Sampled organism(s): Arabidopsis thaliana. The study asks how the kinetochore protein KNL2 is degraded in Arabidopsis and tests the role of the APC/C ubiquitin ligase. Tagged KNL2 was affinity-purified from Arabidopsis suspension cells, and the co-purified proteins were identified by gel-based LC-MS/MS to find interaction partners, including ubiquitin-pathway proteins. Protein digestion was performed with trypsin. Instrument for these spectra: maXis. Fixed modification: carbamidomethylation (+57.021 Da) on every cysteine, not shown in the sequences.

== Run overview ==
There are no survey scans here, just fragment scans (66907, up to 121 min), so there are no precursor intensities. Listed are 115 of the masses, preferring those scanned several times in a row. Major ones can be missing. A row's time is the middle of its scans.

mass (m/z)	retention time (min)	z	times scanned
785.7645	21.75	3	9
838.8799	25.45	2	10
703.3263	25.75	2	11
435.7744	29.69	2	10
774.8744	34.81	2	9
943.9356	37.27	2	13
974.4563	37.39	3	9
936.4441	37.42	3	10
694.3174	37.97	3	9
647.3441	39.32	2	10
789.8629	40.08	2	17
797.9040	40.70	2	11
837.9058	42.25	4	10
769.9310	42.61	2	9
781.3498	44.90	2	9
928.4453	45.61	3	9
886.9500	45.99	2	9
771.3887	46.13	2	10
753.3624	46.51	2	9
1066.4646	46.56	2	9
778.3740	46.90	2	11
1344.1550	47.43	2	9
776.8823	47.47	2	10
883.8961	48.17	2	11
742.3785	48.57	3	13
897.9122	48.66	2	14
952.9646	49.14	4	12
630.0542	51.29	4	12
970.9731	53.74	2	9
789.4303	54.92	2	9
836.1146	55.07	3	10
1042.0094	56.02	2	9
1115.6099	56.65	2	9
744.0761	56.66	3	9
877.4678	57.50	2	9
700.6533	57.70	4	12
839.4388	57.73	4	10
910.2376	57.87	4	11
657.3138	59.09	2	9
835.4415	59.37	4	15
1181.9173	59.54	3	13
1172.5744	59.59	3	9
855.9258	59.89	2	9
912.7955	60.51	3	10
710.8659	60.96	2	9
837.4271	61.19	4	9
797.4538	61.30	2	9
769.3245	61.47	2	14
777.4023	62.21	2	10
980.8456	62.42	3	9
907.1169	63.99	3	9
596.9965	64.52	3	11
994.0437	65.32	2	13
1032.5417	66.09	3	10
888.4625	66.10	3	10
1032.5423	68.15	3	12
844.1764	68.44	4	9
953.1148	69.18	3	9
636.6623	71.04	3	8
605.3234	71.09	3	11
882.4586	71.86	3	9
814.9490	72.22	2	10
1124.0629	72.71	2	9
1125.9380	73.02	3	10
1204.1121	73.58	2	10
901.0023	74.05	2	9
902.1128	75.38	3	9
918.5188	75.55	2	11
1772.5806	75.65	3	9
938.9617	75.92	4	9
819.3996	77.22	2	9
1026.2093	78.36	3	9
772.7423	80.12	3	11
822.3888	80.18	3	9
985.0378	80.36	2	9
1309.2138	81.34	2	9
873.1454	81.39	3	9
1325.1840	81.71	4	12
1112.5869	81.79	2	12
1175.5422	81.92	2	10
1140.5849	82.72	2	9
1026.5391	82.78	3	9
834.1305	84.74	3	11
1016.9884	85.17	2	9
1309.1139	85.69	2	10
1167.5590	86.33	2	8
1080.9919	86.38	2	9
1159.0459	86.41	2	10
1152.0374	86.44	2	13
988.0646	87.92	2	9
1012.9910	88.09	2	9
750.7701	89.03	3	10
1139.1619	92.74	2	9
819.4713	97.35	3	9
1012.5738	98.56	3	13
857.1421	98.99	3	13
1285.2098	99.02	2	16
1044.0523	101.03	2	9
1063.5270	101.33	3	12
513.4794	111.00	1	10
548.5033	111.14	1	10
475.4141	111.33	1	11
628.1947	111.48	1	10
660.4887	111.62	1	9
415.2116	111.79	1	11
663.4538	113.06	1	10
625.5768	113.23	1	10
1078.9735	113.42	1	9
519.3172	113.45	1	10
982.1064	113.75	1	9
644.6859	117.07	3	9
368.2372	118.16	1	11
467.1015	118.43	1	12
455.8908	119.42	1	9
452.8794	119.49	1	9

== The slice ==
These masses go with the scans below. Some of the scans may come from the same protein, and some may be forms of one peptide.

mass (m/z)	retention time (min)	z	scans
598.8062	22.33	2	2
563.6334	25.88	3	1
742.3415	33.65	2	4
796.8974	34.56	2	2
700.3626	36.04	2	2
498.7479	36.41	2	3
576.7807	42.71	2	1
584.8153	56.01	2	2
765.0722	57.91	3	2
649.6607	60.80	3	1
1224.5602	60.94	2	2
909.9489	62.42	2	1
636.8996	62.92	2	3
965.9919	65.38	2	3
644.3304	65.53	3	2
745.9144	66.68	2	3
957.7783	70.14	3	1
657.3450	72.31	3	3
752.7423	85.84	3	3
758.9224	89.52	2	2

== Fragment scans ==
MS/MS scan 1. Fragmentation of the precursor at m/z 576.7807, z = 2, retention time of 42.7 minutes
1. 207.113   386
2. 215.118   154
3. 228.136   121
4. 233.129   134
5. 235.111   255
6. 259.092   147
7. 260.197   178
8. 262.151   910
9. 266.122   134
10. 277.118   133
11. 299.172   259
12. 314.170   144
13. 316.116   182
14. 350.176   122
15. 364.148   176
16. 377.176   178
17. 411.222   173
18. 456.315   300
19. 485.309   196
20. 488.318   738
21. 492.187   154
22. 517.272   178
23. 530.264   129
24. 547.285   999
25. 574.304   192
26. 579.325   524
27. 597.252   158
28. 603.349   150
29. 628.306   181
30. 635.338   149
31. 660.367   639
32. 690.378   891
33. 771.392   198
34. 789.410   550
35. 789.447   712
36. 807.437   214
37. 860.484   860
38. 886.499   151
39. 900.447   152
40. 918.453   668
Plausible peptides:
1. SFEELGLDSR (very strong)
Protein: DEAD-box ATP-dependent RNA helicase 16 (RH16, Q9SW44)
Peaks accounted for:
1. 207.113   386 = a(2)+
2. 215.118   154 = unknown
3. 228.136   121 = unknown
4. 233.129   134 = unknown
5. 235.111   255 = b(2)+
6. 259.092   147 = int(EE)
7. 260.197   178 = unknown
8. 262.151   910 = y(2)+
9. 266.122   134 = unknown
10. 277.118   133 = int(FE)
11. 299.172   259 = unknown
12. 314.170   144 = unknown
13. 316.116   182 = unknown
14. 350.176   122 = unknown
15. 364.148   176 = b(3)+
16. 377.176   178 = y(3)+
17. 411.222   173 = unknown
18. 456.315   300 = unknown
19. 485.309   196 = unknown
20. 488.318   738 = unknown
21. 492.187   154 = unknown
22. 517.272   178 = unknown
23. 530.264   129 = unknown
24. 547.285   999 = y(5)+
25. 574.304   192 = unknown
26. 579.325   524 = unknown
27. 597.252   158 = unknown
28. 603.349   150 = unknown
29. 628.306   181 = unknown
30. 635.338   149 = unknown
31. 660.367   639 = y(6)+
32. 690.378   891 = unknown
33. 771.392   198 = unknown
34. 789.410   550 = y(7)+
35. 789.447   712 = unknown
36. 807.437   214 = unknown
37. 860.484   860 = unknown
38. 886.499   151 = unknown
39. 900.447   152 = y(8)-H2O+
40. 918.453   668 = y(8)+

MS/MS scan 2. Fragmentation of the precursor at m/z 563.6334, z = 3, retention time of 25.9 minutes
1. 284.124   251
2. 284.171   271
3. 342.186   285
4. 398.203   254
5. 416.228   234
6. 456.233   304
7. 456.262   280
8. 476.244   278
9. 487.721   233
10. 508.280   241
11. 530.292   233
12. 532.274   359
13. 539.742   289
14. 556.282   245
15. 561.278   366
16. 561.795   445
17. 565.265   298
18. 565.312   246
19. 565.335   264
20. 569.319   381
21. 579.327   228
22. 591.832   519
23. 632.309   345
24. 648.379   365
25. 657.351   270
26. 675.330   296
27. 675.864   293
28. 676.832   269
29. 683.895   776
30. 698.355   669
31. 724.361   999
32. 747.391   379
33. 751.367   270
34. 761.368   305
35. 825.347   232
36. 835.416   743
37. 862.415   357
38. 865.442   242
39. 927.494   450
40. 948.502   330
Plausible peptides:
1. KIPSWELHELHSGR (very strong)
Protein: Indole-3-acetic acid-amido synthetase GH3.15 (GH3.15, Q8GZ29)
Peaks accounted for:
1. 284.124   251 = unknown
2. 284.171   271 = unknown
3. 342.186   285 = unknown
4. 398.203   254 = unknown
5. 416.228   234 = unknown
6. 456.233   304 = y(4)+
7. 456.262   280 = unknown
8. 476.244   278 = unknown
9. 487.721   233 = unknown
10. 508.280   241 = unknown
11. 530.292   233 = unknown
12. 532.274   359 = unknown
13. 539.742   289 = unknown
14. 556.282   245 = unknown
15. 561.278   366 = unknown
16. 561.795   445 = unknown
17. 565.265   298 = unknown
18. 565.312   246 = unknown
19. 565.335   264 = unknown
20. 569.319   381 = y(5)+
21. 579.327   228 = unknown
22. 591.832   519 = unknown
23. 632.309   345 = y(10)++
24. 648.379   365 = unknown
25. 657.351   270 = unknown
26. 675.330   296 = unknown
27. 675.864   293 = unknown
28. 676.832   269 = unknown
29. 683.895   776 = unknown
30. 698.355   669 = y(6)+
31. 724.361   999 = y(12)++
32. 747.391   379 = unknown
33. 751.367   270 = unknown
34. 761.368   305 = unknown
35. 825.347   232 = unknown
36. 835.416   743 = y(7)+
37. 862.415   357 = unknown
38. 865.442   242 = unknown
39. 927.494   450 = unknown
40. 948.502   330 = y(8)+

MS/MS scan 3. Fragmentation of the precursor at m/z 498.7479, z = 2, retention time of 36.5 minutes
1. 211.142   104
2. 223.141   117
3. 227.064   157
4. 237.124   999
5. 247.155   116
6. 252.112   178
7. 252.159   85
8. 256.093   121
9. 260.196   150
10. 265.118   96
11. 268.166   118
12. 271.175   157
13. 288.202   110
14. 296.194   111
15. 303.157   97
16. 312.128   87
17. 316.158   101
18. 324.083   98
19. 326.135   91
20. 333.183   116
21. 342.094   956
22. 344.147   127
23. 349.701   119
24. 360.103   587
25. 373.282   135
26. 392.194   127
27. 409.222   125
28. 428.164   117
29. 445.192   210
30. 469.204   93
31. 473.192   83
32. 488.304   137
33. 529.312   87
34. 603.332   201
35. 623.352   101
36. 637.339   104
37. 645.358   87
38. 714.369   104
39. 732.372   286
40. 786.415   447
Plausible peptides:
1. TYEDDLLK (strong)
Protein: Indole-3-acetic acid-amido synthetase GH3.15 (GH3.15, Q8GZ29)
Peaks accounted for:
1. 211.142   104 = unknown
2. 223.141   117 = unknown
3. 227.064   157 = unknown
4. 237.124   999 = a(2)+
5. 247.155   116 = unknown
6. 252.112   178 = unknown
7. 252.159   85 = unknown
8. 256.093   121 = unknown
9. 260.196   150 = y(2)+
10. 265.118   96 = b(2)+
11. 268.166   118 = unknown
12. 271.175   157 = unknown
13. 288.202   110 = unknown
14. 296.194   111 = unknown
15. 303.157   97 = unknown
16. 312.128   87 = unknown
17. 316.158   101 = unknown
18. 324.083   98 = unknown
19. 326.135   91 = unknown
20. 333.183   116 = unknown
21. 342.094   956 = int(EDD-H2O)
22. 344.147   127 = int(DDL)
23. 349.701   119 = unknown
24. 360.103   587 = int(EDD)
25. 373.282   135 = y(3)+
26. 392.194   127 = unknown
27. 409.222   125 = unknown
28. 428.164   117 = unknown
29. 445.192   210 = unknown
30. 469.204   93 = unknown
31. 473.192   83 = unknown
32. 488.304   137 = y(4)+
33. 529.312   87 = unknown
34. 603.332   201 = y(5)+
35. 623.352   101 = unknown
36. 637.339   104 = unknown
37. 645.358   87 = unknown
38. 714.369   104 = y(6)-H2O+
39. 732.372   286 = y(6)+
40. 786.415   447 = unknown

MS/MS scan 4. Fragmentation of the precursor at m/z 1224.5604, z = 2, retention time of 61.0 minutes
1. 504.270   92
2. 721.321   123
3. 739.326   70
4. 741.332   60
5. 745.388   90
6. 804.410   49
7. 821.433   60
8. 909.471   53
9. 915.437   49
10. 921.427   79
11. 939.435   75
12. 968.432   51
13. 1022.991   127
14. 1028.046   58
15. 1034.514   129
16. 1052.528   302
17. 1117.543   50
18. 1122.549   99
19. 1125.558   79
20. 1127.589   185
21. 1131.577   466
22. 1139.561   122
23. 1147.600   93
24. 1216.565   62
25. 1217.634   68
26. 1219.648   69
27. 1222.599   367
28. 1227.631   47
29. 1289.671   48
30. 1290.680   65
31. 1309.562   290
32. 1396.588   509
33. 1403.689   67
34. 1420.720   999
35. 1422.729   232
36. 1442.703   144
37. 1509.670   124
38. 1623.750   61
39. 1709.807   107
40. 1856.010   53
Plausible peptides:
1. AYSSGSSVSLISPDEMEGFEDIK (strong)
Protein: DEAD-box ATP-dependent RNA helicase 16 (RH16, Q9SW44)
Peaks accounted for:
1. 504.270   92 = y(4)+
2. 721.321   123 = b(8)-H2O+
3. 739.326   70 = b(8)+
4. 741.332   60 = unknown
5. 745.388   90 = unknown
6. 804.410   49 = unknown
7. 821.433   60 = unknown
8. 909.471   53 = unknown
9. 915.437   49 = unknown
10. 921.427   79 = b(10)-H2O+
11. 939.435   75 = b(10)+
12. 968.432   51 = y(8)+
13. 1022.991   127 = unknown
14. 1028.046   58 = unknown
15. 1034.514   129 = b(11)-H2O+
16. 1052.528   302 = b(11)+
17. 1117.543   50 = unknown
18. 1122.549   99 = unknown
19. 1125.558   79 = unknown
20. 1127.589   185 = unknown
21. 1131.577   466 = unknown
22. 1139.561   122 = b(12)+
23. 1147.600   93 = unknown
24. 1216.565   62 = unknown
25. 1217.634   68 = unknown
26. 1219.648   69 = unknown
27. 1222.599   367 = unknown
28. 1227.631   47 = unknown
29. 1289.671   48 = unknown
30. 1290.680   65 = unknown
31. 1309.562   290 = y(11)+
32. 1396.588   509 = y(12)+
33. 1403.689   67 = unknown
34. 1420.720   999 = unknown
35. 1422.729   232 = unknown
36. 1442.703   144 = unknown
37. 1509.670   124 = y(13)+
38. 1623.750   61 = unknown
39. 1709.807   107 = y(15)+
40. 1856.010   53 = unknown

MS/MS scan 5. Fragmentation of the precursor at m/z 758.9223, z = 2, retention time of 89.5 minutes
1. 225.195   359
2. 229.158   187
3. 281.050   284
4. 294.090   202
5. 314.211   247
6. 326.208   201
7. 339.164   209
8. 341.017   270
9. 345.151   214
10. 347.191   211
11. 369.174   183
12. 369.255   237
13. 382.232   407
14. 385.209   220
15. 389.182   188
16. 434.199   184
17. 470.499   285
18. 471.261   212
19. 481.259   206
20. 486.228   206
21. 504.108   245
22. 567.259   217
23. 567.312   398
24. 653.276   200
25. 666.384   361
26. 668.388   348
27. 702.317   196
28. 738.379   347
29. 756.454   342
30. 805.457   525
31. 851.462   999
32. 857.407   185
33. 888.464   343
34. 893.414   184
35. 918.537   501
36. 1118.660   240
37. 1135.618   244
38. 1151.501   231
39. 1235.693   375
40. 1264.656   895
Plausible peptides:
1. [+26.0157]-ILEANVISEFLSR (weak)
Protein: Indole-3-acetic acid-amido synthetase GH3.15 (GH3.15, Q8GZ29), if the peptide is right
Peaks accounted for:
1. 225.195   359 = a(2)+
2. 229.158   187 = unknown
3. 281.050   284 = unknown
4. 294.090   202 = unknown
5. 314.211   247 = unknown
6. 326.208   201 = unknown
7. 339.164   209 = unknown
8. 341.017   270 = unknown
9. 345.151   214 = unknown
10. 347.191   211 = unknown
11. 369.174   183 = unknown
12. 369.255   237 = unknown
13. 382.232   407 = b(3)+
14. 385.209   220 = unknown
15. 389.182   188 = unknown
16. 434.199   184 = unknown
17. 470.499   285 = unknown
18. 471.261   212 = unknown
19. 481.259   206 = unknown
20. 486.228   206 = unknown
21. 504.108   245 = unknown
22. 567.259   217 = unknown
23. 567.312   398 = b(5)+
24. 653.276   200 = unknown
25. 666.384   361 = b(6)+
26. 668.388   348 = unknown
27. 702.317   196 = unknown
28. 738.379   347 = y(6)+
29. 756.454   342 = unknown
30. 805.457   525 = unknown
31. 851.462   999 = y(7)+
32. 857.407   185 = unknown
33. 888.464   343 = unknown
34. 893.414   184 = unknown
35. 918.537   501 = unknown
36. 1118.660   240 = unknown
37. 1135.618   244 = y(10)+
38. 1151.501   231 = unknown
39. 1235.693   375 = unknown
40. 1264.656   895 = y(11)+

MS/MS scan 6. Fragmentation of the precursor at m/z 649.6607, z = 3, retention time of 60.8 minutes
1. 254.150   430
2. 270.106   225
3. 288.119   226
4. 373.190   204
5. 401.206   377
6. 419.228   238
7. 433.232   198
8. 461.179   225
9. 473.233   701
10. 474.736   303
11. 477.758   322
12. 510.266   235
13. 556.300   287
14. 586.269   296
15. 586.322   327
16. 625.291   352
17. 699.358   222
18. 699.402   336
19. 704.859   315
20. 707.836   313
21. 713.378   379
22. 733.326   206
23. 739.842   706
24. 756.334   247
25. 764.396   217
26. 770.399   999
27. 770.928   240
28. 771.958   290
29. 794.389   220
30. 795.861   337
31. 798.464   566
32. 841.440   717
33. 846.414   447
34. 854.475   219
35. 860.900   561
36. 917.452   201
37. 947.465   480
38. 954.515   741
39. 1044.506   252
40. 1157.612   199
Plausible peptides:
1. LLLEPHDLM[+15.9949]LMDFTSR (strong)
Protein: Indole-3-acetic acid-amido synthetase GH3.15 (GH3.15, Q8GZ29)
Peaks accounted for:
1. 254.150   430 = unknown
2. 270.106   225 = unknown
3. 288.119   226 = unknown
4. 373.190   204 = unknown
5. 401.206   377 = unknown
6. 419.228   238 = unknown
7. 433.232   198 = unknown
8. 461.179   225 = unknown
9. 473.233   701 = unknown
10. 474.736   303 = unknown
11. 477.758   322 = unknown
12. 510.266   235 = y(4)+
13. 556.300   287 = unknown
14. 586.269   296 = unknown
15. 586.322   327 = unknown
16. 625.291   352 = y(5)+
17. 699.358   222 = unknown
18. 699.402   336 = unknown
19. 704.859   315 = unknown
20. 707.836   313 = unknown
21. 713.378   379 = unknown
22. 733.326   206 = unknown
23. 739.842   706 = y(12)++
24. 756.334   247 = y(6)+
25. 764.396   217 = unknown
26. 770.399   999 = unknown
27. 770.928   240 = unknown
28. 771.958   290 = unknown
29. 794.389   220 = unknown
30. 795.861   337 = y(13)-NH3++
31. 798.464   566 = unknown
32. 841.440   717 = unknown
33. 846.414   447 = unknown
34. 854.475   219 = unknown
35. 860.900   561 = y(14)++
36. 917.452   201 = y(15)++
37. 947.465   480 = unknown
38. 954.515   741 = unknown
39. 1044.506   252 = unknown
40. 1157.612   199 = unknown

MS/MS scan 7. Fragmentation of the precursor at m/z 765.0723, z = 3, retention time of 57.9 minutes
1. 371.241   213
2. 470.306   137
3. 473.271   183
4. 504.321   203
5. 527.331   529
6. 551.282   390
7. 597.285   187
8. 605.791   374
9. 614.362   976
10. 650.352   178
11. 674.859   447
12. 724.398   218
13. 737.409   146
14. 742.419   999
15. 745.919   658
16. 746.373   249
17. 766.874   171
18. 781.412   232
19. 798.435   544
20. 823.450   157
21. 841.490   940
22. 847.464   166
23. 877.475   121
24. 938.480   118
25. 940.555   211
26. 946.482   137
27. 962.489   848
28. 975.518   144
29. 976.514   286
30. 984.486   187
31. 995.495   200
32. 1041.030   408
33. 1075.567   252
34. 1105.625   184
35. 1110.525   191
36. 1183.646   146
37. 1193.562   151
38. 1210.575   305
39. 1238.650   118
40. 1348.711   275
Plausible peptides:
1. LVIGGVLHNIEDSSIDDEIVR (weak)
Protein: Uncharacterized protein (AN1_LOCUS2814, A0A5S9W2X9), if the peptide is right
Peaks accounted for:
1. 371.241   213 = unknown
2. 470.306   137 = unknown
3. 473.271   183 = unknown
4. 504.321   203 = unknown
5. 527.331   529 = unknown
6. 551.282   390 = unknown
7. 597.285   187 = unknown
8. 605.791   374 = unknown
9. 614.362   976 = unknown
10. 650.352   178 = unknown
11. 674.859   447 = unknown
12. 724.398   218 = unknown
13. 737.409   146 = unknown
14. 742.419   999 = unknown
15. 745.919   658 = unknown
16. 746.373   249 = y(6)+
17. 766.874   171 = unknown
18. 781.412   232 = unknown
19. 798.435   544 = unknown
20. 823.450   157 = unknown
21. 841.490   940 = unknown
22. 847.464   166 = unknown
23. 877.475   121 = unknown
24. 938.480   118 = unknown
25. 940.555   211 = unknown
26. 946.482   137 = y(8)+
27. 962.489   848 = unknown
28. 975.518   144 = unknown
29. 976.514   286 = unknown
30. 984.486   187 = y(18)++
31. 995.495   200 = unknown
32. 1041.030   408 = y(19)++
33. 1075.567   252 = unknown
34. 1105.625   184 = unknown
35. 1110.525   191 = unknown
36. 1183.646   146 = unknown
37. 1193.562   151 = unknown
38. 1210.575   305 = unknown
39. 1238.650   118 = unknown
40. 1348.711   275 = unknown

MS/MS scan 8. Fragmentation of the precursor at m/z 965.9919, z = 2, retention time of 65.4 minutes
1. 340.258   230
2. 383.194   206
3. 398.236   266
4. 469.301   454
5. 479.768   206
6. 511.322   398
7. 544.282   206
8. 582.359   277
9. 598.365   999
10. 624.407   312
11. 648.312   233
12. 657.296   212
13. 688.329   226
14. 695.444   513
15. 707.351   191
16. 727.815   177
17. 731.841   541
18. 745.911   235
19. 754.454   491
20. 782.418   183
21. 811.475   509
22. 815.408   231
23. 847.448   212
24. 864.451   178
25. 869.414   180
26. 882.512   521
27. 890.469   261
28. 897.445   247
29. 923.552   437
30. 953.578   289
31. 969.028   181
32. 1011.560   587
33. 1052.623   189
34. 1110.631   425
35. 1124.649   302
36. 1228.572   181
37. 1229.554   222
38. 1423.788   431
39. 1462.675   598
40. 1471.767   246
Plausible peptides:
1. LLLEPHDLMLMDFTSR (strong)
Protein: Indole-3-acetic acid-amido synthetase GH3.15 (GH3.15, Q8GZ29)
Peaks accounted for:
1. 340.258   230 = b(3)+
2. 383.194   206 = unknown
3. 398.236   266 = unknown
4. 469.301   454 = b(4)+
5. 479.768   206 = unknown
6. 511.322   398 = unknown
7. 544.282   206 = unknown
8. 582.359   277 = unknown
9. 598.365   999 = unknown
10. 624.407   312 = unknown
11. 648.312   233 = unknown
12. 657.296   212 = unknown
13. 688.329   226 = unknown
14. 695.444   513 = unknown
15. 707.351   191 = unknown
16. 727.815   177 = unknown
17. 731.841   541 = y(12)++
18. 745.911   235 = unknown
19. 754.454   491 = unknown
20. 782.418   183 = unknown
21. 811.475   509 = unknown
22. 815.408   231 = unknown
23. 847.448   212 = unknown
24. 864.451   178 = unknown
25. 869.414   180 = y(7)+
26. 882.512   521 = unknown
27. 890.469   261 = unknown
28. 897.445   247 = unknown
29. 923.552   437 = unknown
30. 953.578   289 = unknown
31. 969.028   181 = unknown
32. 1011.560   587 = unknown
33. 1052.623   189 = unknown
34. 1110.631   425 = unknown
35. 1124.649   302 = unknown
36. 1228.572   181 = y(10)+
37. 1229.554   222 = unknown
38. 1423.788   431 = unknown
39. 1462.675   598 = y(12)+
40. 1471.767   246 = unknown

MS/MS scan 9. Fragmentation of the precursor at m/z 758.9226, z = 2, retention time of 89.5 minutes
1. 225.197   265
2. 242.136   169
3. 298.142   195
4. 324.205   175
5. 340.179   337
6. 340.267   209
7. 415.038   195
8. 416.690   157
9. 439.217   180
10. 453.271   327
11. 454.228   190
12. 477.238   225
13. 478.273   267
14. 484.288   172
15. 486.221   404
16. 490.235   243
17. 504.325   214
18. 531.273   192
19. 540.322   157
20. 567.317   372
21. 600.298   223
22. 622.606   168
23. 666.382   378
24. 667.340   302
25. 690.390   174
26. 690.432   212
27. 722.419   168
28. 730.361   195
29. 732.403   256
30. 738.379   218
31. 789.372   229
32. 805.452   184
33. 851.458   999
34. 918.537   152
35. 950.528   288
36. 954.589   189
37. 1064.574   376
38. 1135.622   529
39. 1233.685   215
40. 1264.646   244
Plausible peptides:
1. [+26.0157]-ILEANVISEFLSR (strong)
Protein: Indole-3-acetic acid-amido synthetase GH3.15 (GH3.15, Q8GZ29)
Peaks accounted for:
1. 225.197   265 = a(2)+
2. 242.136   169 = unknown
3. 298.142   195 = unknown
4. 324.205   175 = unknown
5. 340.179   337 = unknown
6. 340.267   209 = unknown
7. 415.038   195 = unknown
8. 416.690   157 = unknown
9. 439.217   180 = unknown
10. 453.271   327 = b(4)+
11. 454.228   190 = unknown
12. 477.238   225 = int(ISEF)
13. 478.273   267 = unknown
14. 484.288   172 = unknown
15. 486.221   404 = unknown
16. 490.235   243 = unknown
17. 504.325   214 = unknown
18. 531.273   192 = unknown
19. 540.322   157 = unknown
20. 567.317   372 = b(5)+
21. 600.298   223 = unknown
22. 622.606   168 = unknown
23. 666.382   378 = b(6)+
24. 667.340   302 = unknown
25. 690.390   174 = unknown
26. 690.432   212 = unknown
27. 722.419   168 = unknown
28. 730.361   195 = unknown
29. 732.403   256 = unknown
30. 738.379   218 = y(6)+
31. 789.372   229 = unknown
32. 805.452   184 = unknown
33. 851.458   999 = y(7)+
34. 918.537   152 = unknown
35. 950.528   288 = y(8)+
36. 954.589   189 = unknown
37. 1064.574   376 = y(9)+
38. 1135.622   529 = y(10)+
39. 1233.685   215 = unknown
40. 1264.646   244 = y(11)+

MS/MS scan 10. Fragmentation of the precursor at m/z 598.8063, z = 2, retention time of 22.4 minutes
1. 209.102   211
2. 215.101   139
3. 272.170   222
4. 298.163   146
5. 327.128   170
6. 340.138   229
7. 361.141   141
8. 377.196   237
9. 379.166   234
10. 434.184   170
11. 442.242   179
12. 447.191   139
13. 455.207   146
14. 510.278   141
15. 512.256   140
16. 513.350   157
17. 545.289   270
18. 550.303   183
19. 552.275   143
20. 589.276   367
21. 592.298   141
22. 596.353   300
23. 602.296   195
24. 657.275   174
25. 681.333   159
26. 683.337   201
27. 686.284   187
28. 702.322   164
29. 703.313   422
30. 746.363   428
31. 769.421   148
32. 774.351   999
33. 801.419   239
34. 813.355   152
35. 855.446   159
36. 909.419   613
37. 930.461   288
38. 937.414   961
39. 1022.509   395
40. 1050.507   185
Plausible peptides:
1. YGRPDNAYLK (very strong)
Protein: Protein trichome birefringence-like 39 (TBL39, Q9SIN2)
Peaks accounted for:
1. 209.102   211 = unknown
2. 215.101   139 = unknown
3. 272.170   222 = unknown
4. 298.163   146 = unknown
5. 327.128   170 = int(PDN)
6. 340.138   229 = unknown
7. 361.141   141 = unknown
8. 377.196   237 = b(3)+
9. 379.166   234 = b(7)-NH3++
10. 434.184   170 = unknown
11. 442.242   179 = unknown
12. 447.191   139 = unknown
13. 455.207   146 = unknown
14. 510.278   141 = unknown
15. 512.256   140 = unknown
16. 513.350   157 = unknown
17. 545.289   270 = unknown
18. 550.303   183 = unknown
19. 552.275   143 = unknown
20. 589.276   367 = b(5)+
21. 592.298   141 = unknown
22. 596.353   300 = unknown
23. 602.296   195 = unknown
24. 657.275   174 = unknown
25. 681.333   159 = unknown
26. 683.337   201 = unknown
27. 686.284   187 = b(6)-NH3+
28. 702.322   164 = unknown
29. 703.313   422 = b(6)+
30. 746.363   428 = a(7)+
31. 769.421   148 = unknown
32. 774.351   999 = b(7)+
33. 801.419   239 = unknown
34. 813.355   152 = unknown
35. 855.446   159 = unknown
36. 909.419   613 = a(8)+
37. 930.461   288 = unknown
38. 937.414   961 = b(8)+
39. 1022.509   395 = a(9)+
40. 1050.507   185 = b(9)+

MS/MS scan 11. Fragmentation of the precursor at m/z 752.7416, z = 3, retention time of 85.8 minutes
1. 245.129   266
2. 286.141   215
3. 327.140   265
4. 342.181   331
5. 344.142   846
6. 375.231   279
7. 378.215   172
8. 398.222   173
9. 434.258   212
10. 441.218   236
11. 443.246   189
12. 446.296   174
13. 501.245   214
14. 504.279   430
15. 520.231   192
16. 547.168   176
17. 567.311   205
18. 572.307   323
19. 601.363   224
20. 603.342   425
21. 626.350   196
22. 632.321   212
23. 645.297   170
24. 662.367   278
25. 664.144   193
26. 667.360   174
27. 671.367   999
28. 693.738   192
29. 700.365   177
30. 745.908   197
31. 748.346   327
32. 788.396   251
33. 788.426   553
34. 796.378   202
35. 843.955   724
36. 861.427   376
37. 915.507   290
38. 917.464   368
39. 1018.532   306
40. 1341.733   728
Plausible peptides:
1. DIDIITPFPLLTENAVESLR (very strong)
Protein: DEAD-box ATP-dependent RNA helicase 16 (RH16, Q9SW44)
Peaks accounted for:
1. 245.129   266 = int(PF)
2. 286.141   215 = unknown
3. 327.140   265 = unknown
4. 342.181   331 = int(PFP)
5. 344.142   846 = b(3)+
6. 375.231   279 = y(3)+
7. 378.215   172 = unknown
8. 398.222   173 = unknown
9. 434.258   212 = unknown
10. 441.218   236 = unknown
11. 443.246   189 = int(DIIT)
12. 446.296   174 = unknown
13. 501.245   214 = y(9)-NH3++
14. 504.279   430 = y(4)+
15. 520.231   192 = unknown
16. 547.168   176 = unknown
17. 567.311   205 = unknown
18. 572.307   323 = unknown
19. 601.363   224 = unknown
20. 603.342   425 = y(5)+
21. 626.350   196 = unknown
22. 632.321   212 = unknown
23. 645.297   170 = unknown
24. 662.367   278 = y(12)-H2O++
25. 664.144   193 = unknown
26. 667.360   174 = unknown
27. 671.367   999 = b(6)+
28. 693.738   192 = unknown
29. 700.365   177 = unknown
30. 745.908   197 = unknown
31. 748.346   327 = unknown
32. 788.396   251 = unknown
33. 788.426   553 = y(7)+
34. 796.378   202 = unknown
35. 843.955   724 = y(15)++
36. 861.427   376 = unknown
37. 915.507   290 = unknown
38. 917.464   368 = y(8)+
39. 1018.532   306 = y(9)+
40. 1341.733   728 = y(12)+

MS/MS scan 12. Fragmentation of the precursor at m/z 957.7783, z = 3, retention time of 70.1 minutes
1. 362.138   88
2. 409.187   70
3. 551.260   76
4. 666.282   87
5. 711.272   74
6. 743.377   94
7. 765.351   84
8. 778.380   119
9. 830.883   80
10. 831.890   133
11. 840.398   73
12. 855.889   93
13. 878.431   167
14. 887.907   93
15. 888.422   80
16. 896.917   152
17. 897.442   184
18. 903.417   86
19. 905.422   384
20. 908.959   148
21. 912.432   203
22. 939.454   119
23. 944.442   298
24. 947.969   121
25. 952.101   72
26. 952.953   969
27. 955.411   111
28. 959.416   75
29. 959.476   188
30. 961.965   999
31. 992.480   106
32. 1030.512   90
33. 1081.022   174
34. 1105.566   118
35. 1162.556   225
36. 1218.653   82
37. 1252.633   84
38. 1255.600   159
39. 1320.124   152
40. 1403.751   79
Plausible peptides:
1. TMEWYTENPEWWGDVSGALLPHPR (strong)
Protein: Trifunctional UDP-glucose 4,6-dehydratase/UDP-4-keto-6-deoxy-D-glucose 3,5-epimerase/UDP-4-keto-L-rhamnose-reductase RHM3 (RHM3, Q9LH76)
Peaks accounted for:
1. 362.138   88 = b(3)+
2. 409.187   70 = unknown
3. 551.260   76 = unknown
4. 666.282   87 = unknown
5. 711.272   74 = b(5)+
6. 743.377   94 = unknown
7. 765.351   84 = unknown
8. 778.380   119 = unknown
9. 830.883   80 = unknown
10. 831.890   133 = unknown
11. 840.398   73 = unknown
12. 855.889   93 = unknown
13. 878.431   167 = unknown
14. 887.907   93 = unknown
15. 888.422   80 = unknown
16. 896.917   152 = unknown
17. 897.442   184 = unknown
18. 903.417   86 = unknown
19. 905.422   384 = unknown
20. 908.959   148 = y(16)++
21. 912.432   203 = unknown
22. 939.454   119 = unknown
23. 944.442   298 = unknown
24. 947.969   121 = unknown
25. 952.101   72 = p-NH3+++
26. 952.953   969 = unknown
27. 955.411   111 = unknown
28. 959.416   75 = unknown
29. 959.476   188 = unknown
30. 961.965   999 = unknown
31. 992.480   106 = unknown
32. 1030.512   90 = y(18)++
33. 1081.022   174 = y(19)++
34. 1105.566   118 = unknown
35. 1162.556   225 = y(20)++
36. 1218.653   82 = y(12)+
37. 1252.633   84 = unknown
38. 1255.600   159 = y(21)++
39. 1320.124   152 = y(22)++
40. 1403.751   79 = unknown

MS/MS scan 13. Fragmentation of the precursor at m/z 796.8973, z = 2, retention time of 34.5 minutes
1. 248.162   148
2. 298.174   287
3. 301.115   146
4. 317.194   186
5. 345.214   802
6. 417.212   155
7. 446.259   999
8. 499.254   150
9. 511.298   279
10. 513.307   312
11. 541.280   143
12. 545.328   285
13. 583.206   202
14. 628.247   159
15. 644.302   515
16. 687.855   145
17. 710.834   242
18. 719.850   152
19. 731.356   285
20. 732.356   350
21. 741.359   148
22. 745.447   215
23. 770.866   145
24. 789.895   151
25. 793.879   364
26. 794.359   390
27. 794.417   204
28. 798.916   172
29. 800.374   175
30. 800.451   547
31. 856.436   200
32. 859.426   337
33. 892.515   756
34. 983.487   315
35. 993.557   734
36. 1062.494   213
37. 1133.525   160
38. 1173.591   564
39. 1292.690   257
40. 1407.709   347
Plausible peptides:
1. NADGNQTFTVVTPTK (very strong)
Protein: Trifunctional UDP-glucose 4,6-dehydratase/UDP-4-keto-6-deoxy-D-glucose 3,5-epimerase/UDP-4-keto-L-rhamnose-reductase RHM3 (RHM3, Q9LH76)
Peaks accounted for:
1. 248.162   148 = y(2)+
2. 298.174   287 = int(VTP)
3. 301.115   146 = b(3)+
4. 317.194   186 = unknown
5. 345.214   802 = y(3)+
6. 417.212   155 = unknown
7. 446.259   999 = y(4)+
8. 499.254   150 = unknown
9. 511.298   279 = unknown
10. 513.307   312 = unknown
11. 541.280   143 = unknown
12. 545.328   285 = y(5)+
13. 583.206   202 = b(6)-NH3+
14. 628.247   159 = unknown
15. 644.302   515 = unknown
16. 687.855   145 = unknown
17. 710.834   242 = unknown
18. 719.850   152 = unknown
19. 731.356   285 = y(14)-NH3++
20. 732.356   350 = unknown
21. 741.359   148 = unknown
22. 745.447   215 = y(7)+
23. 770.866   145 = unknown
24. 789.895   151 = unknown
25. 793.879   364 = unknown
26. 794.359   390 = unknown
27. 794.417   204 = unknown
28. 798.916   172 = unknown
29. 800.374   175 = unknown
30. 800.451   547 = unknown
31. 856.436   200 = unknown
32. 859.426   337 = unknown
33. 892.515   756 = y(8)+
34. 983.487   315 = unknown
35. 993.557   734 = y(9)+
36. 1062.494   213 = unknown
37. 1133.525   160 = unknown
38. 1173.591   564 = unknown
39. 1292.690   257 = y(12)+
40. 1407.709   347 = y(13)+

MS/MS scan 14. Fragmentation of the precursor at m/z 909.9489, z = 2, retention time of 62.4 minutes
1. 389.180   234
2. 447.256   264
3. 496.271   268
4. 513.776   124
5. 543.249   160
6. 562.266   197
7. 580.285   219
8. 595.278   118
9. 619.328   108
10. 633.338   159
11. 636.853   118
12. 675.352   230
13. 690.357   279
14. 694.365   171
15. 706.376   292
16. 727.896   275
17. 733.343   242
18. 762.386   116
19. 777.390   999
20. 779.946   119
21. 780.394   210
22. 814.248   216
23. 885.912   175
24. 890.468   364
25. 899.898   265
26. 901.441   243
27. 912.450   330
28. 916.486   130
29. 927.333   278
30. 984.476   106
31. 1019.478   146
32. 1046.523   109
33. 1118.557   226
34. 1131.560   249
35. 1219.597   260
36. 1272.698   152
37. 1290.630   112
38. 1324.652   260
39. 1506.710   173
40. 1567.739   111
Plausible peptides:
1. QAISEATVDDAVAEIMR (strong)
Protein: Uncharacterized protein (AN1_LOCUS2814, A0A5S9W2X9)
Peaks accounted for:
1. 389.180   234 = unknown
2. 447.256   264 = unknown
3. 496.271   268 = unknown
4. 513.776   124 = unknown
5. 543.249   160 = unknown
6. 562.266   197 = unknown
7. 580.285   219 = unknown
8. 595.278   118 = unknown
9. 619.328   108 = y(5)+
10. 633.338   159 = unknown
11. 636.853   118 = unknown
12. 675.352   230 = unknown
13. 690.357   279 = unknown
14. 694.365   171 = unknown
15. 706.376   292 = unknown
16. 727.896   275 = unknown
17. 733.343   242 = unknown
18. 762.386   116 = unknown
19. 777.390   999 = unknown
20. 779.946   119 = unknown
21. 780.394   210 = unknown
22. 814.248   216 = unknown
23. 885.912   175 = unknown
24. 890.468   364 = unknown
25. 899.898   265 = unknown
26. 901.441   243 = p-NH3++
27. 912.450   330 = unknown
28. 916.486   130 = unknown
29. 927.333   278 = unknown
30. 984.476   106 = unknown
31. 1019.478   146 = y(9)+
32. 1046.523   109 = unknown
33. 1118.557   226 = y(10)+
34. 1131.560   249 = unknown
35. 1219.597   260 = y(11)+
36. 1272.698   152 = unknown
37. 1290.630   112 = y(12)+
38. 1324.652   260 = unknown
39. 1506.710   173 = y(14)+
40. 1567.739   111 = unknown

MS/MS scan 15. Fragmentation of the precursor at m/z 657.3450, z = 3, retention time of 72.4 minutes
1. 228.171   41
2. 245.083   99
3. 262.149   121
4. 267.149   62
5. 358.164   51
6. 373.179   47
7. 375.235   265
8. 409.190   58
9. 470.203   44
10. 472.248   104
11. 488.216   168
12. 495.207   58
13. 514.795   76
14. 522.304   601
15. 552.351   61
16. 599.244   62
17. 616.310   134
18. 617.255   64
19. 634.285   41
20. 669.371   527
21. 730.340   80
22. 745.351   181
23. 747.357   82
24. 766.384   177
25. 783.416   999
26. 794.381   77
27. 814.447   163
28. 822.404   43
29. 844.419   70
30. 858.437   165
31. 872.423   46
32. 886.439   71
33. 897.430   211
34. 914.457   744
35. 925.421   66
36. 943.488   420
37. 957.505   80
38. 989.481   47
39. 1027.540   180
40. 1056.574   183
Plausible peptides:
1. VVKPGAFDELMNFFLSR (very strong)
Protein: Indole-3-acetic acid-amido synthetase GH3.15 (GH3.15, Q8GZ29)
Peaks accounted for:
1. 228.171   41 = int(VK)
2. 245.083   99 = unknown
3. 262.149   121 = y(2)+
4. 267.149   62 = unknown
5. 358.164   51 = unknown
6. 373.179   47 = unknown
7. 375.235   265 = y(3)+
8. 409.190   58 = int(NFF)
9. 470.203   44 = unknown
10. 472.248   104 = b(9)++
11. 488.216   168 = int(ELMN)
12. 495.207   58 = unknown
13. 514.795   76 = unknown
14. 522.304   601 = y(4)+
15. 552.351   61 = b(6)+
16. 599.244   62 = unknown
17. 616.310   134 = unknown
18. 617.255   64 = int(PGAFDE)
19. 634.285   41 = unknown
20. 669.371   527 = y(5)+
21. 730.340   80 = unknown
22. 745.351   181 = unknown
23. 747.357   82 = unknown
24. 766.384   177 = y(6)-NH3+
25. 783.416   999 = y(6)+
26. 794.381   77 = unknown
27. 814.447   163 = b(8)+
28. 822.404   43 = y(14)++
29. 844.419   70 = unknown
30. 858.437   165 = unknown
31. 872.423   46 = unknown
32. 886.439   71 = y(15)++
33. 897.430   211 = y(7)-NH3+
34. 914.457   744 = y(7)+
35. 925.421   66 = unknown
36. 943.488   420 = b(9)+
37. 957.505   80 = unknown
38. 989.481   47 = unknown
39. 1027.540   180 = y(8)+
40. 1056.574   183 = b(10)+

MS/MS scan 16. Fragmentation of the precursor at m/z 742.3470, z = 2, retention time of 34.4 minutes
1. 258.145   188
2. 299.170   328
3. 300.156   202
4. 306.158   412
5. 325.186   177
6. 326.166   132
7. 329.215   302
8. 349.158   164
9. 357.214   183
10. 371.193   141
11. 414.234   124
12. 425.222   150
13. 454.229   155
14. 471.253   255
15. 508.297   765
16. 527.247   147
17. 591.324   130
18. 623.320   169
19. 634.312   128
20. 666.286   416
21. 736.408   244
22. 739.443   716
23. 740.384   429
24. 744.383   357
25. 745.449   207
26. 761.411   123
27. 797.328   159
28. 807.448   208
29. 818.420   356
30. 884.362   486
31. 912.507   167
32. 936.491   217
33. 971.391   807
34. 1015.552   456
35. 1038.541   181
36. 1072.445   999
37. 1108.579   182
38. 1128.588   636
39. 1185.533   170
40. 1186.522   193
Plausible peptides:
1. AVQLTSSMSASDMR (very strong)
Protein: DEAD-box ATP-dependent RNA helicase 16 (RH16, Q9SW44)
Peaks accounted for:
1. 258.145   188 = unknown
2. 299.170   328 = b(3)+
3. 300.156   202 = unknown
4. 306.158   412 = y(2)+
5. 325.186   177 = unknown
6. 326.166   132 = unknown
7. 329.215   302 = unknown
8. 349.158   164 = unknown
9. 357.214   183 = unknown
10. 371.193   141 = unknown
11. 414.234   124 = unknown
12. 425.222   150 = unknown
13. 454.229   155 = unknown
14. 471.253   255 = unknown
15. 508.297   765 = unknown
16. 527.247   147 = unknown
17. 591.324   130 = unknown
18. 623.320   169 = unknown
19. 634.312   128 = unknown
20. 666.286   416 = y(6)+
21. 736.408   244 = unknown
22. 739.443   716 = unknown
23. 740.384   429 = unknown
24. 744.383   357 = unknown
25. 745.449   207 = unknown
26. 761.411   123 = unknown
27. 797.328   159 = y(7)+
28. 807.448   208 = unknown
29. 818.420   356 = b(8)+
30. 884.362   486 = y(8)+
31. 912.507   167 = unknown
32. 936.491   217 = unknown
33. 971.391   807 = y(9)+
34. 1015.552   456 = unknown
35. 1038.541   181 = unknown
36. 1072.445   999 = y(10)+
37. 1108.579   182 = unknown
38. 1128.588   636 = unknown
39. 1185.533   170 = y(11)+
40. 1186.522   193 = unknown
Likely co-fragmented peptide: VTGVNPVGVEEASVK/2 at m/z 742.90, with b(3)+ 258.145, b(4)+ 357.214, b(5)+ 471.253, y(11)+ 1128.588

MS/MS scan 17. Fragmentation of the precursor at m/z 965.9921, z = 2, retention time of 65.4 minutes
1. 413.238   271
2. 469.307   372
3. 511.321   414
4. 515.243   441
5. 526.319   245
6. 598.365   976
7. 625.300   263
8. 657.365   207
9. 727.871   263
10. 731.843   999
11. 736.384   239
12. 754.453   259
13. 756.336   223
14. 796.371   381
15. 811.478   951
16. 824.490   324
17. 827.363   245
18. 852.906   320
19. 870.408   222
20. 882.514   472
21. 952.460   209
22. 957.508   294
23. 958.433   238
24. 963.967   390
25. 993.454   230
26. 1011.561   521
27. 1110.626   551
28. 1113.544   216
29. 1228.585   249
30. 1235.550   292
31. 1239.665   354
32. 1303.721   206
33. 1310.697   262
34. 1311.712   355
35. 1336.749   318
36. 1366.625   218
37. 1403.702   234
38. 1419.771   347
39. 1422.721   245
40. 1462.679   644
The same precursor as scan 8 and at about the same time. Shared peaks include that scan's b(4)+, y(10)+, y(12)+ and y(12)++.
Plausible peptides:
1. LLLEPHDLMLMDFTSR (strong)
Protein: Indole-3-acetic acid-amido synthetase GH3.15 (GH3.15, Q8GZ29)
Peaks accounted for:
1. 413.238   271 = unknown
2. 469.307   372 = b(4)+
3. 511.321   414 = unknown
4. 515.243   441 = unknown
5. 526.319   245 = unknown
6. 598.365   976 = unknown
7. 625.300   263 = y(5)+
8. 657.365   207 = unknown
9. 727.871   263 = unknown
10. 731.843   999 = y(12)++
11. 736.384   239 = unknown
12. 754.453   259 = unknown
13. 756.336   223 = y(6)+
14. 796.371   381 = y(13)++
15. 811.478   951 = unknown
16. 824.490   324 = unknown
17. 827.363   245 = unknown
18. 852.906   320 = y(14)++
19. 870.408   222 = unknown
20. 882.514   472 = unknown
21. 952.460   209 = unknown
22. 957.508   294 = unknown
23. 958.433   238 = unknown
24. 963.967   390 = unknown
25. 993.454   230 = unknown
26. 1011.561   521 = unknown
27. 1110.626   551 = unknown
28. 1113.544   216 = y(9)+
29. 1228.585   249 = y(10)+
30. 1235.550   292 = unknown
31. 1239.665   354 = unknown
32. 1303.721   206 = unknown
33. 1310.697   262 = unknown
34. 1311.712   355 = unknown
35. 1336.749   318 = unknown
36. 1366.625   218 = unknown
37. 1403.702   234 = b(12)-H2O+
38. 1419.771   347 = unknown
39. 1422.721   245 = unknown
40. 1462.679   644 = y(12)+

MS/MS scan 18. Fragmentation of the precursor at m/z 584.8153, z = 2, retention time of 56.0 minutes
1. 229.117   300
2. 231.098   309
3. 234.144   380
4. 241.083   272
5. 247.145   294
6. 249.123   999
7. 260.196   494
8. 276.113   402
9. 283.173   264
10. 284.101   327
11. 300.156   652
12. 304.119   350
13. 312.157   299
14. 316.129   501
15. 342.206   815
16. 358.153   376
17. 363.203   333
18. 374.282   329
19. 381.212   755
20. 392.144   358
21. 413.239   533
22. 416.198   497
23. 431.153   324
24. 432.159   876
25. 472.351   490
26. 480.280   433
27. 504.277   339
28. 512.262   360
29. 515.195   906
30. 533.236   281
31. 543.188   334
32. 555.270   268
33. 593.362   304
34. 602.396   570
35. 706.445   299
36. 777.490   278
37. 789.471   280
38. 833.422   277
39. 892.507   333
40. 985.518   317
Plausible peptides:
1. FEDALLVFSK (very strong)
Protein: Pentatricopeptide repeat-containing protein At3g14730 (PCMP-E31, Q9LUC2)
Peaks accounted for:
1. 229.117   300 = unknown
2. 231.098   309 = unknown
3. 234.144   380 = y(2)+
4. 241.083   272 = unknown
5. 247.145   294 = unknown
6. 249.123   999 = a(2)+
7. 260.196   494 = unknown
8. 276.113   402 = unknown
9. 283.173   264 = unknown
10. 284.101   327 = unknown
11. 300.156   652 = int(DAL)
12. 304.119   350 = unknown
13. 312.157   299 = unknown
14. 316.129   501 = unknown
15. 342.206   815 = unknown
16. 358.153   376 = unknown
17. 363.203   333 = y(3)-H2O+
18. 374.282   329 = unknown
19. 381.212   755 = y(3)+
20. 392.144   358 = b(3)+
21. 413.239   533 = int(DALL)
22. 416.198   497 = unknown
23. 431.153   324 = unknown
24. 432.159   876 = unknown
25. 472.351   490 = unknown
26. 480.280   433 = y(4)+
27. 504.277   339 = unknown
28. 512.262   360 = unknown
29. 515.195   906 = unknown
30. 533.236   281 = unknown
31. 543.188   334 = unknown
32. 555.270   268 = unknown
33. 593.362   304 = y(5)+
34. 602.396   570 = unknown
35. 706.445   299 = y(6)+
36. 777.490   278 = y(7)+
37. 789.471   280 = unknown
38. 833.422   277 = unknown
39. 892.507   333 = y(8)+
40. 985.518   317 = unknown

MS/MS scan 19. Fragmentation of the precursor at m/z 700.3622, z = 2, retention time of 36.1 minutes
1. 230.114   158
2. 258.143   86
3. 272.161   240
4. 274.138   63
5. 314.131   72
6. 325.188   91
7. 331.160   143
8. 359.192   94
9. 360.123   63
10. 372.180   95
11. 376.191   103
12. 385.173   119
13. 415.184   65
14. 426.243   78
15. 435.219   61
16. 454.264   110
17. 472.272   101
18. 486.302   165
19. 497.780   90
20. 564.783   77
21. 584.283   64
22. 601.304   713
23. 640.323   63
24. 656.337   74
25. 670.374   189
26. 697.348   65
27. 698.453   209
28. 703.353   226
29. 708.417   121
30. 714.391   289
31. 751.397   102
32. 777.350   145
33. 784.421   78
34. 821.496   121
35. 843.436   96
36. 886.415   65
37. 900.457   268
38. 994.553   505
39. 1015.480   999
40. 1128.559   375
Plausible peptides:
1. SAILN[+0.9840]GELPQNSR (very strong)
Protein: DEAD-box ATP-dependent RNA helicase 16 (RH16, Q9SW44)
Peaks accounted for:
1. 230.114   158 = unknown
2. 258.143   86 = unknown
3. 272.161   240 = b(3)+
4. 274.138   63 = unknown
5. 314.131   72 = unknown
6. 325.188   91 = unknown
7. 331.160   143 = unknown
8. 359.192   94 = unknown
9. 360.123   63 = unknown
10. 372.180   95 = unknown
11. 376.191   103 = y(3)+
12. 385.173   119 = unknown
13. 415.184   65 = int(LN[+0.9840]GE)
14. 426.243   78 = unknown
15. 435.219   61 = unknown
16. 454.264   110 = unknown
17. 472.272   101 = unknown
18. 486.302   165 = unknown
19. 497.780   90 = unknown
20. 564.783   77 = y(10)++
21. 584.283   64 = y(5)-NH3+
22. 601.304   713 = y(5)+
23. 640.323   63 = unknown
24. 656.337   74 = unknown
25. 670.374   189 = unknown
26. 697.348   65 = unknown
27. 698.453   209 = unknown
28. 703.353   226 = unknown
29. 708.417   121 = unknown
30. 714.391   289 = y(6)+
31. 751.397   102 = unknown
32. 777.350   145 = unknown
33. 784.421   78 = unknown
34. 821.496   121 = unknown
35. 843.436   96 = y(7)+
36. 886.415   65 = unknown
37. 900.457   268 = y(8)+
38. 994.553   505 = unknown
39. 1015.480   999 = y(9)+
40. 1128.559   375 = y(10)+

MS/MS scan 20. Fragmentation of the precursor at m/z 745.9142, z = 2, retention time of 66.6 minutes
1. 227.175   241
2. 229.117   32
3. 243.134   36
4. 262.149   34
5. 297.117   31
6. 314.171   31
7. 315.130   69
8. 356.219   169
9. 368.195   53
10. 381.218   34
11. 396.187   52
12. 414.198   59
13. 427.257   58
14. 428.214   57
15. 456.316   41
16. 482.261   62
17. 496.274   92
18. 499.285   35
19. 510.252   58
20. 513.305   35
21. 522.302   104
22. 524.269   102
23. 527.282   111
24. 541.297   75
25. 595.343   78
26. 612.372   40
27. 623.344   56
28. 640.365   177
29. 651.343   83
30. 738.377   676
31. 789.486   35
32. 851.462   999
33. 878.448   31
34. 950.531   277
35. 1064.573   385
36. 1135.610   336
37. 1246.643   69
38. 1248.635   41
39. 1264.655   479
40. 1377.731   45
Against scan 9, the neutral mass is about 26.02 Da lighter. The peaks in common include that scan's y(6)+, y(7)+, y(8)+, y(9)+, y(10)+ and y(11)+. Moved by the same mass: that scan's b(4)+ to 427.257, b(5)+ to 541.297, b(6)+ to 640.365.
Plausible peptides:
1. ILEANVISEFLSR (very strong)
Protein: Indole-3-acetic acid-amido synthetase GH3.15 (GH3.15, Q8GZ29)
Peaks accounted for:
1. 227.175   241 = b(2)+
2. 229.117   32 = unknown
3. 243.134   36 = int(LE)
4. 262.149   34 = y(2)+
5. 297.117   31 = int(EAN-H2O)
6. 314.171   31 = int(LEA)
7. 315.130   69 = int(EAN)
8. 356.219   169 = b(3)+
9. 368.195   53 = unknown
10. 381.218   34 = unknown
11. 396.187   52 = unknown
12. 414.198   59 = int(EANV)
13. 427.257   58 = b(4)+
14. 428.214   57 = int(LEAN)
15. 456.316   41 = unknown
16. 482.261   62 = unknown
17. 496.274   92 = unknown
18. 499.285   35 = unknown
19. 510.252   58 = unknown
20. 513.305   35 = a(5)+
21. 522.302   104 = y(4)+
22. 524.269   102 = b(5)-NH3+
23. 527.282   111 = unknown
24. 541.297   75 = b(5)+
25. 595.343   78 = unknown
26. 612.372   40 = a(6)+
27. 623.344   56 = b(6)-NH3+
28. 640.365   177 = b(6)+
29. 651.343   83 = y(5)+
30. 738.377   676 = y(6)+
31. 789.486   35 = unknown
32. 851.462   999 = y(7)+
33. 878.448   31 = unknown
34. 950.531   277 = y(8)+
35. 1064.573   385 = y(9)+
36. 1135.610   336 = y(10)+
37. 1246.643   69 = y(11)-H2O+
38. 1248.635   41 = unknown
39. 1264.655   479 = y(11)+
40. 1377.731   45 = y(12)+

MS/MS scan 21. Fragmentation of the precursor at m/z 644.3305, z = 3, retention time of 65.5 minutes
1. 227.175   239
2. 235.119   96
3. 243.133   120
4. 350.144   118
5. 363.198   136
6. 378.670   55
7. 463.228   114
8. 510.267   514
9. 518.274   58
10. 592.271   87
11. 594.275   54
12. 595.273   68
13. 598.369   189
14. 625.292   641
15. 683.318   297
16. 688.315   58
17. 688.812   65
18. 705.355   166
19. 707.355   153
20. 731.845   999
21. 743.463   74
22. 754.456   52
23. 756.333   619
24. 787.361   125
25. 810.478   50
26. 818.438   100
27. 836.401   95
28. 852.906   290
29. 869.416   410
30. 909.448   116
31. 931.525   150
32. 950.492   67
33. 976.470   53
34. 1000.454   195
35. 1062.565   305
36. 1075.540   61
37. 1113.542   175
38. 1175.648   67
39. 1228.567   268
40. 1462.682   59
Same neutral mass as scan 17, in a different charge state and at about the same time. Recurring here: scan 17's y(5)+, y(6)+, y(9)+, y(10)+, y(12)+, y(12)++ and y(14)++.
Plausible peptides:
1. LLLEPHDLMLMDFTSR (very strong)
Protein: Indole-3-acetic acid-amido synthetase GH3.15 (GH3.15, Q8GZ29)
Peaks accounted for:
1. 227.175   239 = b(2)+
2. 235.119   96 = int(PH)
3. 243.133   120 = int(LE)
4. 350.144   118 = int(PHD)
5. 363.198   136 = y(3)+
6. 378.670   55 = y(6)++
7. 463.228   114 = int(PHDL)
8. 510.267   514 = y(4)+
9. 518.274   58 = unknown
10. 592.271   87 = unknown
11. 594.275   54 = unknown
12. 595.273   68 = unknown
13. 598.369   189 = unknown
14. 625.292   641 = y(5)+
15. 683.318   297 = y(11)++
16. 688.315   58 = unknown
17. 688.812   65 = unknown
18. 705.355   166 = unknown
19. 707.355   153 = int(PHDLML)
20. 731.845   999 = y(12)++
21. 743.463   74 = unknown
22. 754.456   52 = unknown
23. 756.333   619 = y(6)+
24. 787.361   125 = y(13)-H2O++
25. 810.478   50 = unknown
26. 818.438   100 = b(7)+
27. 836.401   95 = unknown
28. 852.906   290 = y(14)++
29. 869.416   410 = y(7)+
30. 909.448   116 = y(15)++
31. 931.525   150 = b(8)+
32. 950.492   67 = unknown
33. 976.470   53 = unknown
34. 1000.454   195 = y(8)+
35. 1062.565   305 = b(9)+
36. 1075.540   61 = unknown
37. 1113.542   175 = y(9)+
38. 1175.648   67 = b(10)+
39. 1228.567   268 = y(10)+
40. 1462.682   59 = y(12)+

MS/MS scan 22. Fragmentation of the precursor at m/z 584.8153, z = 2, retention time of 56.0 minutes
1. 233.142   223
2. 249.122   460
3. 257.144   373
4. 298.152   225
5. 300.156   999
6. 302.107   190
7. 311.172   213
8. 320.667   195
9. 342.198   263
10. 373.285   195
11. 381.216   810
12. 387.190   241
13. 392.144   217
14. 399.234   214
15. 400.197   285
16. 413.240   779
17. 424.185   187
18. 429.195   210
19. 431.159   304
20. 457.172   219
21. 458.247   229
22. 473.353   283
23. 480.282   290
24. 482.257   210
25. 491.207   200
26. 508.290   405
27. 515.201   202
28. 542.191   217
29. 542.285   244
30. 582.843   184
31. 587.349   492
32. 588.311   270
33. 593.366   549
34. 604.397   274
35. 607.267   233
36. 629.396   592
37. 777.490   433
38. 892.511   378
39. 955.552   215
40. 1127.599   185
Same precursor as scan 18 and at about the same time. The peaks in common include scan 18's b(3)+, y(3)+, y(4)+, y(5)+, y(7)+ and y(8)+.
Plausible peptides:
1. FEDALLVFSK (very strong)
Protein: Pentatricopeptide repeat-containing protein At3g14730 (PCMP-E31, Q9LUC2)
Peaks accounted for:
1. 233.142   223 = unknown
2. 249.122   460 = a(2)+
3. 257.144   373 = unknown
4. 298.152   225 = unknown
5. 300.156   999 = int(DAL)
6. 302.107   190 = unknown
7. 311.172   213 = unknown
8. 320.667   195 = unknown
9. 342.198   263 = unknown
10. 373.285   195 = unknown
11. 381.216   810 = y(3)+
12. 387.190   241 = unknown
13. 392.144   217 = b(3)+
14. 399.234   214 = unknown
15. 400.197   285 = unknown
16. 413.240   779 = int(DALL)
17. 424.185   187 = unknown
18. 429.195   210 = int(EDAL)
19. 431.159   304 = unknown
20. 457.172   219 = unknown
21. 458.247   229 = unknown
22. 473.353   283 = unknown
23. 480.282   290 = y(4)+
24. 482.257   210 = unknown
25. 491.207   200 = unknown
26. 508.290   405 = unknown
27. 515.201   202 = unknown
28. 542.191   217 = unknown
29. 542.285   244 = unknown
30. 582.843   184 = unknown
31. 587.349   492 = unknown
32. 588.311   270 = unknown
33. 593.366   549 = y(5)+
34. 604.397   274 = unknown
35. 607.267   233 = unknown
36. 629.396   592 = unknown
37. 777.490   433 = y(7)+
38. 892.511   378 = y(8)+
39. 955.552   215 = unknown
40. 1127.599   185 = unknown

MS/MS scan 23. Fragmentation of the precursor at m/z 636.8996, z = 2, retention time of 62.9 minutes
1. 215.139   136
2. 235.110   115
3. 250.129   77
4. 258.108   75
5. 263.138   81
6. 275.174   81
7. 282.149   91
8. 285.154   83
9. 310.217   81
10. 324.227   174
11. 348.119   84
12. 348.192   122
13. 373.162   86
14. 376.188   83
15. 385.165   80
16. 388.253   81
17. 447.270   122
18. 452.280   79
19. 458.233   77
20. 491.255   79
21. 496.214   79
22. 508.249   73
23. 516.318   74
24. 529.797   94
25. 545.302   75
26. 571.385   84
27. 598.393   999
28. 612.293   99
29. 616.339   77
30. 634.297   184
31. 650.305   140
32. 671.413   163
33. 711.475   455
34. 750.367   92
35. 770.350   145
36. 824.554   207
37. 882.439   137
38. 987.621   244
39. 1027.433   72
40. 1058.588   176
Plausible peptides:
1. TLAYLLPLLQK (very strong)
Protein: DEAD-box ATP-dependent RNA helicase 16 (RH16, Q9SW44)
Peaks accounted for:
1. 215.139   136 = b(2)+
2. 235.110   115 = unknown
3. 250.129   77 = unknown
4. 258.108   75 = unknown
5. 263.138   81 = unknown
6. 275.174   81 = y(2)+
7. 282.149   91 = unknown
8. 285.154   83 = unknown
9. 310.217   81 = unknown
10. 324.227   174 = int(LLP)
11. 348.119   84 = unknown
12. 348.192   122 = int(LAY)
13. 373.162   86 = unknown
14. 376.188   83 = unknown
15. 385.165   80 = unknown
16. 388.253   81 = y(3)+
17. 447.270   122 = unknown
18. 452.280   79 = unknown
19. 458.233   77 = unknown
20. 491.255   79 = unknown
21. 496.214   79 = unknown
22. 508.249   73 = unknown
23. 516.318   74 = unknown
24. 529.797   94 = unknown
25. 545.302   75 = unknown
26. 571.385   84 = unknown
27. 598.393   999 = y(5)+
28. 612.293   99 = unknown
29. 616.339   77 = unknown
30. 634.297   184 = unknown
31. 650.305   140 = unknown
32. 671.413   163 = unknown
33. 711.475   455 = y(6)+
34. 750.367   92 = unknown
35. 770.350   145 = unknown
36. 824.554   207 = y(7)+
37. 882.439   137 = unknown
38. 987.621   244 = y(8)+
39. 1027.433   72 = unknown
40. 1058.588   176 = unknown

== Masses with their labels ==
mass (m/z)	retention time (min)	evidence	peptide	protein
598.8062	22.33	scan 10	YGRPDNAYLK	TBL39
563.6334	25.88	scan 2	KIPSWELHELHSGR	GH3.15
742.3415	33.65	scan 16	AVQLTSSMSASDMR	RH16
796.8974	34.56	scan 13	NADGNQTFTVVTPTK	RHM3
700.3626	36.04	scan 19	SAILN[+0.9840]GELPQNSR	RH16
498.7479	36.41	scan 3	TYEDDLLK	GH3.15
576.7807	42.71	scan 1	SFEELGLDSR	RH16
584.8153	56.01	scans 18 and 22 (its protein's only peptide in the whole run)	FEDALLVFSK	PCMP-E31 (rests on one peptide)
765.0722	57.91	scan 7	LVIGGVLHNIEDSSIDDEIVR (uncertain)	Uncharacterized protein (A0A5S9W2X9), if the peptide is right
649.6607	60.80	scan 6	LLLEPHDLM[+15.9949]LMDFTSR	GH3.15
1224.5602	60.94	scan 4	AYSSGSSVSLISPDEMEGFEDIK	RH16
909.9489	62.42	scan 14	QAISEATVDDAVAEIMR	Uncharacterized protein (A0A5S9W2X9)
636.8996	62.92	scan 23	TLAYLLPLLQK	RH16
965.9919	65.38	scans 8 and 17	LLLEPHDLMLMDFTSR	GH3.15
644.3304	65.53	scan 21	LLLEPHDLMLMDFTSR	GH3.15
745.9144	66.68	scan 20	ILEANVISEFLSR	GH3.15
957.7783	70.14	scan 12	TMEWYTENPEWWGDVSGALLPHPR	RHM3
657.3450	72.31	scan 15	VVKPGAFDELMNFFLSR	GH3.15
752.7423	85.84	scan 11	DIDIITPFPLLTENAVESLR	RH16
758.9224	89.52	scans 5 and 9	[+26.0157]-ILEANVISEFLSR	GH3.15

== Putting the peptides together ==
- Scans 1, 4, 11, 16, 19 and 23: 6 peptides of DEAD-box ATP-dependent RNA helicase 16 (RH16, Q9SW44). These scans cover residues 47-56, 97-107, 153-166, 328-340, 430-452 and 462-481 of its 626 residues.
- Scans 2, 3, 6, 8, 9, 15, 17, 20 and 21: 5 peptides of Indole-3-acetic acid-amido synthetase GH3.15 (GH3.15, Q8GZ29). These scans cover residues 439-446, 453-468, 532-548 and 569-595 of its 595 residues. Scan 5 may belong here too.
- Scans 12 and 13: 2 peptides of Trifunctional UDP-glucose 4,6-dehydratase/UDP-4-keto-6-deoxy-D-glucose 3,5-epimerase/UDP-4-keto-L-rhamnose-reductase RHM3 (RHM3, Q9LH76). These scans cover residues 315-338 and 356-370 of its 664 residues.